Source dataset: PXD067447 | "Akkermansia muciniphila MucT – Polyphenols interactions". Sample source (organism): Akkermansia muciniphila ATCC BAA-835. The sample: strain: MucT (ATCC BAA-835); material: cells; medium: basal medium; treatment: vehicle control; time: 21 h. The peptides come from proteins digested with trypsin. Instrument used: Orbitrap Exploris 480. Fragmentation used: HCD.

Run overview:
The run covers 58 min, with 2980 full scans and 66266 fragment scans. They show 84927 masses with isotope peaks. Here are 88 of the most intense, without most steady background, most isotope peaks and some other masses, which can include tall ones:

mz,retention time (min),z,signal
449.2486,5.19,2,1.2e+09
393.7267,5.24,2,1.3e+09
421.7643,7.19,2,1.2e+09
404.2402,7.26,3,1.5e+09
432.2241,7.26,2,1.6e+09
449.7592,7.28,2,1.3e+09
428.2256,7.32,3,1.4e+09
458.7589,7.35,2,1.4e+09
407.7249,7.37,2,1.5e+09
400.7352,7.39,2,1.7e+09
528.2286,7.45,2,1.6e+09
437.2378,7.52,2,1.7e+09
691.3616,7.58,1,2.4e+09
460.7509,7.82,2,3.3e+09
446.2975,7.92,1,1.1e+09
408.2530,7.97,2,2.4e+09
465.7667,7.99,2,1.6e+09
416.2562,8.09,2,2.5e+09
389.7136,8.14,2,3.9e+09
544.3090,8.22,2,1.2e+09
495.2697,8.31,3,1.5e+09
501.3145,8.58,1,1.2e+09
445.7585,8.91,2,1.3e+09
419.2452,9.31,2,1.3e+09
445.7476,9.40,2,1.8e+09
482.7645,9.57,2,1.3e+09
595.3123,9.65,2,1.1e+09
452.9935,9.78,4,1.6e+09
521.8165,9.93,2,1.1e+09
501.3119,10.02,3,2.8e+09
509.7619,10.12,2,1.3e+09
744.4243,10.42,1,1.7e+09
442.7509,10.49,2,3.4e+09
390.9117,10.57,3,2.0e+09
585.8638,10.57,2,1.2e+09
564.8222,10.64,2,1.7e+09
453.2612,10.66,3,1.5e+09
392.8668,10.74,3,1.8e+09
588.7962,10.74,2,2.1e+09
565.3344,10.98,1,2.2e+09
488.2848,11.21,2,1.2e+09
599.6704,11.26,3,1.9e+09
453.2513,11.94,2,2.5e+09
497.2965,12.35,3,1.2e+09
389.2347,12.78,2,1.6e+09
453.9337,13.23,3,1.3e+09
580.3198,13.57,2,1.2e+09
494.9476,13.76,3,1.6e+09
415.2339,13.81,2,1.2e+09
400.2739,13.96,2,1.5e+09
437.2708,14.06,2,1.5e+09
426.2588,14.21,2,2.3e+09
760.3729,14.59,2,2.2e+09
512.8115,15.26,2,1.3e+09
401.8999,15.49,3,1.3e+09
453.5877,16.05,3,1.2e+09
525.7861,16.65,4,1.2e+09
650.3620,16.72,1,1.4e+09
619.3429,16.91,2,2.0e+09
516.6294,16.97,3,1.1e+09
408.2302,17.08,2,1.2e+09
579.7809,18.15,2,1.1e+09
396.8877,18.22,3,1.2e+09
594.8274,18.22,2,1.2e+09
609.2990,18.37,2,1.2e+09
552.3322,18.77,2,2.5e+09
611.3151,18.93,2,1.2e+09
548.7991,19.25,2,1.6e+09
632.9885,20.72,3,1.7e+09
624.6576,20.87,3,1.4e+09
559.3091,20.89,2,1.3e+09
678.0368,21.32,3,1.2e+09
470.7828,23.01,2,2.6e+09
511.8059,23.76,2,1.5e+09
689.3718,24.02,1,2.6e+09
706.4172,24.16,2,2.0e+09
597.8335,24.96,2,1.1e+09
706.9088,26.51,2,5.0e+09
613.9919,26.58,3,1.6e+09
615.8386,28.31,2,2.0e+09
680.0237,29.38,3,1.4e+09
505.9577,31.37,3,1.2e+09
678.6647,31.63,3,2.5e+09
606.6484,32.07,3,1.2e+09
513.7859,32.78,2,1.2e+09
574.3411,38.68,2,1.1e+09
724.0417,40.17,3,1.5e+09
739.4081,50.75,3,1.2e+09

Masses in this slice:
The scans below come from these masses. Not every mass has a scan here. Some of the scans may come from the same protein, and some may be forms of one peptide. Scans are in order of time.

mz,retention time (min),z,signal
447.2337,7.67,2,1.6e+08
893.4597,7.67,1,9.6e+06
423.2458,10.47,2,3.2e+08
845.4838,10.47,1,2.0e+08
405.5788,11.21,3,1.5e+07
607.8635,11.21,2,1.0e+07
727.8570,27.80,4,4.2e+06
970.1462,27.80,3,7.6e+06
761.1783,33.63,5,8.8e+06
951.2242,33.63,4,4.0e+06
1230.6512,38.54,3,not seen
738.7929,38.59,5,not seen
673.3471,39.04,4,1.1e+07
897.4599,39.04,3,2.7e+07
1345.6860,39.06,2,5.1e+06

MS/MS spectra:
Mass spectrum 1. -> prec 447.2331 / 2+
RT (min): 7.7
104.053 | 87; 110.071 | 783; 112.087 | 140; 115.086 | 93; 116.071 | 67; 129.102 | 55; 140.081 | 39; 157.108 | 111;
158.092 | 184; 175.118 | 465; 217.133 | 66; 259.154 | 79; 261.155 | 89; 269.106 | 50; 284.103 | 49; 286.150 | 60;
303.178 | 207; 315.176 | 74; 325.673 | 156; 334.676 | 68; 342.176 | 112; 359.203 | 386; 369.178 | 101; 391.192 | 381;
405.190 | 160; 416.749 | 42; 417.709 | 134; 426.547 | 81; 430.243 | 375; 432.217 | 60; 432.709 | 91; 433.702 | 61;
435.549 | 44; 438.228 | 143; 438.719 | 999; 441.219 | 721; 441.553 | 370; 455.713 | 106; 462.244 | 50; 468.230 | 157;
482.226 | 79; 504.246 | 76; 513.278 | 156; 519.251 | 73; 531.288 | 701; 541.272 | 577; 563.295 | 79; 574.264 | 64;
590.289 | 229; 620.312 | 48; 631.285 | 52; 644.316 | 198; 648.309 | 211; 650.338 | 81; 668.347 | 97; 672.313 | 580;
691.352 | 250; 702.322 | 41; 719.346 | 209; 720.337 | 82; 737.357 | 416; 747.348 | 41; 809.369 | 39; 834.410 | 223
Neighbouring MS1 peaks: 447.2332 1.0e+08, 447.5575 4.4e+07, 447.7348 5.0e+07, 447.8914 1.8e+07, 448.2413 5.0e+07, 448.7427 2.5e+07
Fragment matches:
mz,ion
175.118,y1 +R
303.178,y3 +GA
432.217,y4 +E
519.251,y5 +S
590.289,y6 +A
737.357,y7 +F
369.178,y7++
462.244,b4
648.309,b6 +EG
719.346,b7 +A
157.108,y1-H2O
158.092,y1-NH3
286.150,y3-NH3
720.337,y7-NH3
574.264,b5-NH3
631.285,b6-NH3
702.322,b7-NH3
620.312,a6
691.352,a7
438.228,prec-H2O++
438.719,prec-NH3++
112.087,R-NH3 immonium
Match: RFASEGAR
Probability correct: 0.99

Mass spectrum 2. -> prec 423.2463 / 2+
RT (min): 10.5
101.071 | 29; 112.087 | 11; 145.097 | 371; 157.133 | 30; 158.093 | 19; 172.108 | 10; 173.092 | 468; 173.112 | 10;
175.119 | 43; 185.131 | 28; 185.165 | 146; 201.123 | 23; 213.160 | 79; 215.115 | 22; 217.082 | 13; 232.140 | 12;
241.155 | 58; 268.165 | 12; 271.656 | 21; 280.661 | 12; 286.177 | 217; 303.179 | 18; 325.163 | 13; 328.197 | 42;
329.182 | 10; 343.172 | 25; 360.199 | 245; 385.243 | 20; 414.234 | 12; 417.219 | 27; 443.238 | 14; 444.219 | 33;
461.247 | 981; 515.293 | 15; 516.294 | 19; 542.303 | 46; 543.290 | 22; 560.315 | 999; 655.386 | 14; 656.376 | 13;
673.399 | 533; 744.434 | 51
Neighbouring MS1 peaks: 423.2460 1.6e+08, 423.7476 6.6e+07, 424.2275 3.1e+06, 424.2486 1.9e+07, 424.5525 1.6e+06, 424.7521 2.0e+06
Fragment matches:
mz,ion
175.119,y1 +R
232.140,y2 +G
303.179,y3 +A
360.199,y4 +G
461.247,y5 +T
560.315,y6 +V
280.661,y6++
673.399,y7 +I
744.434,y8 +A
173.092,b2 +TA
286.177,b3 +I
385.243,b4 +V
158.093,y1-NH3
215.115,y2-NH3
343.172,y4-NH3
443.238,y5-H2O
444.219,y5-NH3
542.303,y6-H2O
543.290,y6-NH3
271.656,y6-H2O++
655.386,y7-H2O
656.376,y7-NH3
328.197,y7-H2O++
268.165,b3-H2O
145.097,a2
185.165,int IV-CO
201.123,int VT
213.160,int IV
329.182,int VTGA
112.087,R-NH3 immonium
Match: TAIVTGAGR
Probability correct: 0.99

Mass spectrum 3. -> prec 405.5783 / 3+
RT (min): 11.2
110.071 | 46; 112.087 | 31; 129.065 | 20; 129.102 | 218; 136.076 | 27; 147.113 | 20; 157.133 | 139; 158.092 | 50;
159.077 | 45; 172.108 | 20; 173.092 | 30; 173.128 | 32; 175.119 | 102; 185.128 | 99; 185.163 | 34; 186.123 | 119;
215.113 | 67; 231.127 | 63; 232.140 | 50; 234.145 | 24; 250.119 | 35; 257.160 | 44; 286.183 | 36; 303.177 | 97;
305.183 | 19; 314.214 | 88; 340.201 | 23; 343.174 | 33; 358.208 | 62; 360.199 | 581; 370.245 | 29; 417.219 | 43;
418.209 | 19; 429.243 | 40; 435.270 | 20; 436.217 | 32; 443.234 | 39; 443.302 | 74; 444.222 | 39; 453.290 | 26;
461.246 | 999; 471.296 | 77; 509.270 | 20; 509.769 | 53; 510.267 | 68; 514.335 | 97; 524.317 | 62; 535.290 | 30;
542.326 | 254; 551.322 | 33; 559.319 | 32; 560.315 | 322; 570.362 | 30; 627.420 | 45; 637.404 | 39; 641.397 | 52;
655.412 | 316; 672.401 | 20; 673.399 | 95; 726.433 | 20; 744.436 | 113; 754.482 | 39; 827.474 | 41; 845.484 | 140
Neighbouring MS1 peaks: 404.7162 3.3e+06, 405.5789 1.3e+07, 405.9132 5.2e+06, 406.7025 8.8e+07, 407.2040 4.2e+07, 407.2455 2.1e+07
Against scan 2, the neutral mass is about 369.24 Da heavier. Shared peaks include scan 2's y1, y2, y3, y4, y5, y6, y7 and y8. Shifted by that mass: that scan's b2 to 542.326 (b6 here), b3 to 655.412 (b7 here), b4 to 754.482 (b8 here).
Fragment matches:
mz,ion
175.119,y1 +R
232.140,y2 +G
303.177,y3 +A
360.199,y4 +G
461.246,y5 +T
231.127,y5++
560.315,y6 +V
673.399,y7 +I
744.436,y8 +A
845.484,y9 +T
551.322,y12++ +AGK
185.128,b2 +LA
370.245,b4 +GK
471.296,b5 +T
542.326,b6 +A
655.412,b7 +I
754.482,b8 +V
158.092,y1-NH3
215.113,y2-NH3
343.174,y4-NH3
443.234,y5-H2O
444.222,y5-NH3
827.474,y9-H2O
524.317,b6-H2O
637.404,b7-H2O
157.133,a2
514.335,a6
627.420,a7
129.065,int AG
159.077,int TG
173.092,int TA
186.123,int GK
257.160,int AGK
358.208,int AGKT
112.087,R-NH3 immonium
Match: LAGKTAIVTGAGR
Probability correct: 0.99

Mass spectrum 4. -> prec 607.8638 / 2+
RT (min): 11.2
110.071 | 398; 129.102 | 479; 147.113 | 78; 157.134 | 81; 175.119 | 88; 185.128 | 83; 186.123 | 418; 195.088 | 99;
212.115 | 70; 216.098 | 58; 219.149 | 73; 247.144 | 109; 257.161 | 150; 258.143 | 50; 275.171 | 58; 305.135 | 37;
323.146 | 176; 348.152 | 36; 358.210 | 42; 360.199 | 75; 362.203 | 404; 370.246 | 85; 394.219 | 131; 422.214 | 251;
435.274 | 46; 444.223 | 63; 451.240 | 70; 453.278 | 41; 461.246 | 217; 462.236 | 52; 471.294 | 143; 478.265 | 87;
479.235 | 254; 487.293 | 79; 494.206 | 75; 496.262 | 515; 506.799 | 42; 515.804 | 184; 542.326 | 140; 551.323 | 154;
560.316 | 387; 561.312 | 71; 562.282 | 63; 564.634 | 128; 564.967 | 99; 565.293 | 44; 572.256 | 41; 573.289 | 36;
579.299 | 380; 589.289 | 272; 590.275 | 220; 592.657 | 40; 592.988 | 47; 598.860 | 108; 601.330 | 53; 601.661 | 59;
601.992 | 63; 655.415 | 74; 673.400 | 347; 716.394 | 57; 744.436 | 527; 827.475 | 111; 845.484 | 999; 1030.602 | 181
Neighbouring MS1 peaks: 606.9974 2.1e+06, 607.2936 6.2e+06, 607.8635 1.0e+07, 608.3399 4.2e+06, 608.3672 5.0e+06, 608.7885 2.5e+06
Same neutral mass as scan 3, at another charge and at about the same time. The peaks in common include that scan's y1, y4, y5, y6, y7, y8, y9 and y12++.
Fragment matches:
mz,ion
175.119,y1 +R
360.199,y4 +GAG
461.246,y5 +T
560.316,y6 +V
673.400,y7 +I
744.436,y8 +A
845.484,y9 +T
487.293,y10++ +K
1030.602,y11 +G
515.804,y11++
551.323,y12++ +A
185.128,b2 +LA
370.246,b4 +GK
471.294,b5 +T
542.326,b6 +A
655.415,b7 +I
444.223,y5-NH3
827.475,y9-H2O
506.799,y11-H2O++
453.278,b5-H2O
157.134,a2
598.860,prec-H2O++
186.123,int GK
257.161,int AGK
258.143,int VTG
358.210,int AGKT
Match: LAGKTAIVTGAGR
Probability correct: 0.99

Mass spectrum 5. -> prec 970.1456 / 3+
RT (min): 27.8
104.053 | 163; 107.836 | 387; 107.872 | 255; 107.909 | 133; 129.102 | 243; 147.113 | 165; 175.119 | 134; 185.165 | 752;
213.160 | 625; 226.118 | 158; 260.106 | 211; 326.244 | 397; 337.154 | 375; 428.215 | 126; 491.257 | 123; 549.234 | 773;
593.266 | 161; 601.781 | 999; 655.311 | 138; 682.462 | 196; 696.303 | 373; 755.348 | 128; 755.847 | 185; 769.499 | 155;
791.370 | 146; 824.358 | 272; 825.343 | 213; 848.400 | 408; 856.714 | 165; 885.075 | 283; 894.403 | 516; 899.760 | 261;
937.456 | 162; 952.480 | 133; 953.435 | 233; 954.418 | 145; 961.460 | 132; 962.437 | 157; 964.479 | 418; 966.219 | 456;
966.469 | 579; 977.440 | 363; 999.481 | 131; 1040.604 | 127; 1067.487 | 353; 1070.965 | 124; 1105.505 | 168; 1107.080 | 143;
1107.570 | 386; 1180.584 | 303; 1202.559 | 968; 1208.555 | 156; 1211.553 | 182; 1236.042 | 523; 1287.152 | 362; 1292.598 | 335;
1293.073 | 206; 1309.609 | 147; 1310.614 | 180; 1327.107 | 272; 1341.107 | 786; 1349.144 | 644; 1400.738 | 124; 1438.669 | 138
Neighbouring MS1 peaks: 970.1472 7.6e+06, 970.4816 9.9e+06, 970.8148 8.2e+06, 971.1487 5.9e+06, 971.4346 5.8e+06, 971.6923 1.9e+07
Fragment matches:
mz,ion
147.113,y1 +K
337.154,y3 +SC
549.234,y5 +PD
696.303,y6 +F
825.343,y7 +E
953.435,y8 +K
1067.487,y9 +N
1180.584,y10 +I
1309.609,y11 +E
655.311,y11++
1438.669,y12 +E
755.348,y13++ +A
213.160,b2 +VI
326.244,b3 +L
682.462,b6 +ISR
769.499,b7 +S
1040.604,b10 +PSS
1107.080,b21++
129.102,y1-H2O
1292.598,y11-NH3
185.165,a2
964.479,prec-NH3+++
755.847,y13++ isotope
1310.614,y11 isotope
Match: VILISRSPSSC(+71.04)GGAAEEINKEFPDSCK
Probability correct: 0.70

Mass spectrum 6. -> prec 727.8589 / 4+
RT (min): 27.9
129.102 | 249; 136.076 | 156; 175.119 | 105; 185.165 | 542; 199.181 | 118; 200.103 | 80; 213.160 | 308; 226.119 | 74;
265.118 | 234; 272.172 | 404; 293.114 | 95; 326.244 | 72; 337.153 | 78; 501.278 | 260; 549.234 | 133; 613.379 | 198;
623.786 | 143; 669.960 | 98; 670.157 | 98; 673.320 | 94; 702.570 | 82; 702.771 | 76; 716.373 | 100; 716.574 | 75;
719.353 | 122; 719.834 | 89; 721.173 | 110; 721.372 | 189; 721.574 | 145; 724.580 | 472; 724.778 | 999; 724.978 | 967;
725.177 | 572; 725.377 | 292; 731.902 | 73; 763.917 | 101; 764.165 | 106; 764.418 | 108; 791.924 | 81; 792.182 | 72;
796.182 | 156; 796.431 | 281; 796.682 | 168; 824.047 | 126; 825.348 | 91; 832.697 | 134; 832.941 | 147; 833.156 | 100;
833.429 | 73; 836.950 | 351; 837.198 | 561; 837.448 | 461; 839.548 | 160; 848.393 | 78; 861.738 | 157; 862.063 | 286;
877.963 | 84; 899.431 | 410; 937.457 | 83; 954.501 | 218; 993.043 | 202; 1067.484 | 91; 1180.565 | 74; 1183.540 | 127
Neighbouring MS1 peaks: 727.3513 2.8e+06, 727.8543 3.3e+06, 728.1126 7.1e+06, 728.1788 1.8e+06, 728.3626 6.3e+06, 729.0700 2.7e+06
Fragment matches:
mz,ion
337.153,y3 +SCK
549.234,y5 +PD
825.348,y7 +EF
1067.484,y9 +NK
1180.565,y10 +I
719.834,y12++ +EE
824.047,y23+++
861.738,y24+++ +I
899.431,y25+++ +L
213.160,b2 +VI
326.244,b3 +L
129.102,y1-H2O
1183.540,y22-NH3++
185.165,a2
Match: VILISRSPSSC(+71.04)GGAAEEINKEFPDSCK
Probability correct: 0.30

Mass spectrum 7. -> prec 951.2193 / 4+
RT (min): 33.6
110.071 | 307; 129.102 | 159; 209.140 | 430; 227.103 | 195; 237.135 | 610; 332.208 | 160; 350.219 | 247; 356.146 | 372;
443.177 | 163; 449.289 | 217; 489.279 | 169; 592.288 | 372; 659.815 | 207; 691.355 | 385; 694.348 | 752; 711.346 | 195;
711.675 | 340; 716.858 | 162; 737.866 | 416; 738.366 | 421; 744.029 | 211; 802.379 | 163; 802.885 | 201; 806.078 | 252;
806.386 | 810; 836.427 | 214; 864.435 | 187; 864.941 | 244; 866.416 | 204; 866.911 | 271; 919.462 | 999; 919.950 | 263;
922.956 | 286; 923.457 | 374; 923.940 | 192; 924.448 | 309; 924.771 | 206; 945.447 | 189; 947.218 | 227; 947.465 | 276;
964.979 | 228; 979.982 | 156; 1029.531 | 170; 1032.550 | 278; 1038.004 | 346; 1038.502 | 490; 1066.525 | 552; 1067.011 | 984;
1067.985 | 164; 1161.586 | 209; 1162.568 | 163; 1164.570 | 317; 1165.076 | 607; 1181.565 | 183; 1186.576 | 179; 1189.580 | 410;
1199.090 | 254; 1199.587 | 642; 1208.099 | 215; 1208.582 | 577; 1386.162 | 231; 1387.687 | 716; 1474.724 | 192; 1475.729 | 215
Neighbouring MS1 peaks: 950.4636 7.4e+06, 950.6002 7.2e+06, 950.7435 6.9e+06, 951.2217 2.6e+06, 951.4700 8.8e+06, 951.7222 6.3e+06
Fragment matches:
mz,ion
489.279,y4
592.288,y5 +C
691.355,y6 +V
806.386,y7 +D
919.462,y8 +L
1032.550,y9 +I
1161.586,y10 +E
1387.687,y12 +PE
694.348,y12++
1474.724,y13 +S
737.866,y13++
864.435,y16++ +GPV
237.135,b2 +HV
350.219,b3 +I
449.289,b4 +V
945.447,b8
1181.565,b10 +HV
659.815,b11++ +H
802.379,b14++ +LGD
866.416,b15++ +Q
922.956,b16++ +L
1038.004,b18++ +TE
1066.525,b19++ +G
711.346,b19+++
1164.570,b21++ +PV
1208.099,b22++ +S
919.950,y17-H2O++
332.208,b3-H2O
964.979,b17-NH3++
1199.090,b22-H2O++
1199.587,b22-NH3++
209.140,a2
227.103,int PE
356.146,int PEE
443.177,int SPEE
110.071,H immonium
711.675,b19+++ isotope
738.366,y13++ isotope
802.885,b14++ isotope
864.941,y16++ isotope
866.911,b15++ isotope
923.457,b16++ isotope
1038.502,b18++ isotope
1165.076,b21++ isotope
1475.729,y13 isotope
Match: HVIVHEDDHVHLGDQLTEGPVSPEEILDVCGKER
Probability correct: 0.99

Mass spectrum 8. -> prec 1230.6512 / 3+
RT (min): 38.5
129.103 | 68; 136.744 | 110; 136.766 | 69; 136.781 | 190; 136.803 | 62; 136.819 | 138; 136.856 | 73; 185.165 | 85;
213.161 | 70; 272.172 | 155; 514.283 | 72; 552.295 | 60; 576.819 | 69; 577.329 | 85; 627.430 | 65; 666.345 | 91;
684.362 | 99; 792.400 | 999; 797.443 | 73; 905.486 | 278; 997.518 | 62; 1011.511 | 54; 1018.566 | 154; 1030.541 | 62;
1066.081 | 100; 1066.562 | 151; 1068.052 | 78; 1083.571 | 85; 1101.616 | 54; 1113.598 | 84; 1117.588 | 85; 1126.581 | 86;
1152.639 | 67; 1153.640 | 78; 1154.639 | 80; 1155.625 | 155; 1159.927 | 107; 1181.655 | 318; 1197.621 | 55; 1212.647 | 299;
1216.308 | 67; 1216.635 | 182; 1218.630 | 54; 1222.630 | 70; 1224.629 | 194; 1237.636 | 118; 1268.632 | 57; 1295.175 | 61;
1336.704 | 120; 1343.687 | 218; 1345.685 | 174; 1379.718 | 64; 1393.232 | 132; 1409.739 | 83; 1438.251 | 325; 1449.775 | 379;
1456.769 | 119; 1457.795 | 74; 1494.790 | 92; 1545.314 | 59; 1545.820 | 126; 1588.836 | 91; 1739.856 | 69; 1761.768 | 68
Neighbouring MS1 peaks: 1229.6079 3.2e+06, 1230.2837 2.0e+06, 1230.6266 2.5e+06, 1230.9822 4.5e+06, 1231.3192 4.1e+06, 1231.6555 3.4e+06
Fragment matches:
mz,ion
792.400,y8
905.486,y9 +I
1018.566,y10 +L
1155.625,y11 +H
1212.647,y12 +G
1343.687,y13 +M
1456.769,y14 +I
1237.636,y23++
1295.175,y24++ +D
1345.685,y25++ +T
1409.739,y26++ +K
1438.251,y27++ +G
1494.790,y28++ +L
1545.314,y29++ +T
1588.836,y30++ +S
1159.927,y33+++ +TEA
1197.621,y34+++ +L
213.161,b2 +VL
514.283,b5 +TEA
1101.616,b11
1216.635,b12 +D
1068.052,b20++
1117.588,b21++ +V
1336.704,b25++
1393.232,b26++ +L
1449.775,b27++ +I
684.362,b7-H2O
797.443,b8-H2O
185.165,a2
1224.629,prec-H2O+++
1545.820,y29++ isotope
Match: VLTEASTLGKTDTLEGFKENVIMGHLIPAGTGFSR
Probability correct: 0.99

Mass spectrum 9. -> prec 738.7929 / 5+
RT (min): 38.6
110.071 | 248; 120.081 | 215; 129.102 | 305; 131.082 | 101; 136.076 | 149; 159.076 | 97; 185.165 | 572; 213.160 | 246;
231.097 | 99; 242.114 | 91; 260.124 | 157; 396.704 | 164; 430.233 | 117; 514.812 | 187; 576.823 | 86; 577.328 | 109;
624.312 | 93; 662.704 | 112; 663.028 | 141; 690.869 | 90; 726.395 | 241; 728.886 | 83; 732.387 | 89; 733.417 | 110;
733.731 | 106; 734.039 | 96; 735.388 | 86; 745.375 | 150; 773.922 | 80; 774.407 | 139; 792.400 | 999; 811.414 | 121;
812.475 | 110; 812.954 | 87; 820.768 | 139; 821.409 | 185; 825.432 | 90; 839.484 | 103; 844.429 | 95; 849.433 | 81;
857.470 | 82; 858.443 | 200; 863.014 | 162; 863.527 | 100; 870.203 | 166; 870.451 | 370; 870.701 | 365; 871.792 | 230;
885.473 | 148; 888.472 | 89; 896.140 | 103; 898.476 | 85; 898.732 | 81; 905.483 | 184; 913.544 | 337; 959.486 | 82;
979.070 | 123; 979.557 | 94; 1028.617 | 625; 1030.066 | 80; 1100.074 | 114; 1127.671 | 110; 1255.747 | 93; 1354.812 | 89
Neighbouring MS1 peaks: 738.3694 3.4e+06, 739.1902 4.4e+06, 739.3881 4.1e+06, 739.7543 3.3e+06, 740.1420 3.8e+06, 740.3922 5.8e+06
The same neutral mass as scan 8, at another charge and at about the same time. The peaks in common include scan 8's b2, y8 and y9.
Fragment matches:
mz,ion
624.312,y6
792.400,y8 +PA
396.704,y8++
905.483,y9 +I
728.886,y14++
825.432,y23+++
213.160,b2 +VL
185.165,a2
735.388,prec-NH3^5
110.071,H immonium
120.081,F immonium
Match: VLTEASTLGKTDTLEGFKENVIMGHLIPAGTGFSR
Probability correct: 0.60
Probably co-isolated: SATMTTGLVVQVPLFIKPGEK (3+, m/z 739.42): b2 159.076, b3 260.124, y4 430.233, y9 1028.617, y11 1255.747, y12 1354.812

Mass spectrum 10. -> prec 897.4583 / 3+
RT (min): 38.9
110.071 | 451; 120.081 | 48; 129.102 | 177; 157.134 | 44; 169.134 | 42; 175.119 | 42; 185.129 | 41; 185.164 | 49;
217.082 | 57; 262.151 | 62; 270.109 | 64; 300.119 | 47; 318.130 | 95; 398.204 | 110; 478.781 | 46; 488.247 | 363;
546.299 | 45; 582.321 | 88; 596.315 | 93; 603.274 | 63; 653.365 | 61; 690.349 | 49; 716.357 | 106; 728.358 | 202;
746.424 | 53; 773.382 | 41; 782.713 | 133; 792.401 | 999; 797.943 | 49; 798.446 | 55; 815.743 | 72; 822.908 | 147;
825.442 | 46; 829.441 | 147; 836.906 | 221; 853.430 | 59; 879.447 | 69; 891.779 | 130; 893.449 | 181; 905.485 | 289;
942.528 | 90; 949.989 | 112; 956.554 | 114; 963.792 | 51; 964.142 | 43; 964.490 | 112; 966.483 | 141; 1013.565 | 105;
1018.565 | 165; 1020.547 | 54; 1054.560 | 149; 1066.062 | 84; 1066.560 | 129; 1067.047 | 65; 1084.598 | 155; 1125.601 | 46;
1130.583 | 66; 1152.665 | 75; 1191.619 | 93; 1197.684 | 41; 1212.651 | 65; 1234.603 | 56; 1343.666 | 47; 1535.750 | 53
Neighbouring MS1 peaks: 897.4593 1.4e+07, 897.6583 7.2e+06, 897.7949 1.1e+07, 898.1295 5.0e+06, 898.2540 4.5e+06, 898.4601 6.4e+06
Against scan 8, the neutral mass is about 999.58 Da lighter. Recurring here: that scan's y8, y9, y10 and y12. Moved by the same mass, divided by the ion's charge: that scan's b25++ to 836.906 (b15++ here), b26++ to 893.449 (b16++ here), b27++ to 949.989 (b17++ here).
Fragment matches:
mz,ion
175.119,y1 +R
262.151,y2 +S
792.401,y8
905.485,y9 +I
1018.565,y10 +L
1212.651,y12 +GH
1066.062,y20++
1130.583,y21++ +E
217.082,b2 +TD
318.130,b3 +T
1234.603,b11
1535.750,b14 +IMG
836.906,b15++ +H
893.449,b16++ +L
949.989,b17++ +I
300.119,b3-H2O
891.779,prec-NH3+++
110.071,H immonium
120.081,F immonium
1066.560,y20++ isotope
Match: TDTLEGFKENVIMGHLIPAGTGFSR
Probability correct: 0.99

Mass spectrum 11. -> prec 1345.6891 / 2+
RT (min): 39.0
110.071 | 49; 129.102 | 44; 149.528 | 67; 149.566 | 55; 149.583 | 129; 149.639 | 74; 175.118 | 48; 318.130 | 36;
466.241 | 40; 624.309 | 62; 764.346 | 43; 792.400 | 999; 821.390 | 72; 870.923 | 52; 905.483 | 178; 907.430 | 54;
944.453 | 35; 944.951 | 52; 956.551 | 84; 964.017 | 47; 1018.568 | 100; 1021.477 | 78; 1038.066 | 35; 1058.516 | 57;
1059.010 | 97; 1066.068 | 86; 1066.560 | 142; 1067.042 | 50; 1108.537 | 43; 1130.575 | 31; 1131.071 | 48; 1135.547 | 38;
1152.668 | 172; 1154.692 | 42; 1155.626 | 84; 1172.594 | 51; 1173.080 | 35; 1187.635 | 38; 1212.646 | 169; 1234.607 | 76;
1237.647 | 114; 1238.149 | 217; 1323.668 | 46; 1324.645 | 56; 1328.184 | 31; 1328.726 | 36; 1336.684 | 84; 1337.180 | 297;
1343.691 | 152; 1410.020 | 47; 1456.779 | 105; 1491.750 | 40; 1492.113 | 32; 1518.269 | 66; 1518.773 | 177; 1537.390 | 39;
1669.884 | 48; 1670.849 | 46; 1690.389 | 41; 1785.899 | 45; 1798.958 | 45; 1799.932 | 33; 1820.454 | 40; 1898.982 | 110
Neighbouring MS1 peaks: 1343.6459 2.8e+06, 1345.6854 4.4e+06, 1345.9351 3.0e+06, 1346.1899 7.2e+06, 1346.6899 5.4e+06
The same neutral mass as scan 10, in a different charge state and at about the same time. Recurring here: scan 10's b11, y1, y8, y9, y10, y12, y20++ and y21++.
Fragment matches:
mz,ion
175.118,y1 +R
466.241,y4 +GFS
624.309,y6 +GT
792.400,y8 +PA
905.483,y9 +I
1018.568,y10 +L
1155.626,y11 +H
1212.646,y12 +G
1343.691,y13 +M
1456.779,y14 +I
1669.884,y16 +NV
964.017,y18++ +KE
1066.068,y20++ +GF
1130.575,y21++ +E
1237.647,y23++ +TL
318.130,b3 +TDT
764.346,b7
1021.477,b9 +KE
1234.607,b11 +NV
1785.899,b16
1898.982,b17 +I
1336.684,prec-H2O++
1337.180,prec-NH3++
110.071,H immonium
1131.071,y21++ isotope
1238.149,y23++ isotope
Match: TDTLEGFKENVIMGHLIPAGTGFSR
Probability correct: 0.99

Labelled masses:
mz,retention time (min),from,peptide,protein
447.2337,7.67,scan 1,RFASEGAR,3-oxoacyl-[acyl-carrier-protein] reductase (B2UQT7)
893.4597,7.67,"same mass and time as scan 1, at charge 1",RFASEGAR,3-oxoacyl-[acyl-carrier-protein] reductase (B2UQT7)
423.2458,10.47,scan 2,TAIVTGAGR,3-oxoacyl-[acyl-carrier-protein] reductase (B2UQT7)
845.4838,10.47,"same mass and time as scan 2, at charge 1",TAIVTGAGR,3-oxoacyl-[acyl-carrier-protein] reductase (B2UQT7)
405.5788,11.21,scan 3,LAGKTAIVTGAGR,3-oxoacyl-[acyl-carrier-protein] reductase (B2UQT7)
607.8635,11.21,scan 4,LAGKTAIVTGAGR,3-oxoacyl-[acyl-carrier-protein] reductase (B2UQT7)
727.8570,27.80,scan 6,VILISRSPSSC(+71.04)GGAAEEINKEFPDSCK (only a guess),"3-oxoacyl-[acyl-carrier-protein] reductase (B2UQT7), if the peptide is right"
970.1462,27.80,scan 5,VILISRSPSSC(+71.04)GGAAEEINKEFPDSCK (uncertain),"3-oxoacyl-[acyl-carrier-protein] reductase (B2UQT7), if the peptide is right"
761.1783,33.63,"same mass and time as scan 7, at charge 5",HVIVHEDDHVHLGDQLTEGPVSPEEILDVCGKER,rpoC
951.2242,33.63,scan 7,HVIVHEDDHVHLGDQLTEGPVSPEEILDVCGKER,rpoC
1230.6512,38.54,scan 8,VLTEASTLGKTDTLEGFKENVIMGHLIPAGTGFSR,rpoC
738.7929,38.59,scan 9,VLTEASTLGKTDTLEGFKENVIMGHLIPAGTGFSR (uncertain),"rpoC, if the peptide is right"
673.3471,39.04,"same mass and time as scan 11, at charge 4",TDTLEGFKENVIMGHLIPAGTGFSR,rpoC
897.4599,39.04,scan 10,TDTLEGFKENVIMGHLIPAGTGFSR,rpoC
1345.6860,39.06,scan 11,TDTLEGFKENVIMGHLIPAGTGFSR,rpoC

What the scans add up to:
- Scans 1, 2, 3 and 4: 3 peptides of 3-oxoacyl-[acyl-carrier-protein] reductase (Amuc_0994, B2UQT7). These scans cover residues 4-16 and 25-32 of its 248 residues. Scans 5 and 6 may belong here too.
- Scans 7, 8, 10 and 11: 3 peptides of DNA-directed RNA polymerase subunit beta' (rpoC, B2UQY1). These scans cover residues 1186-1219 and 1322-1356 of its 1398 residues. Scan 9 may belong here too.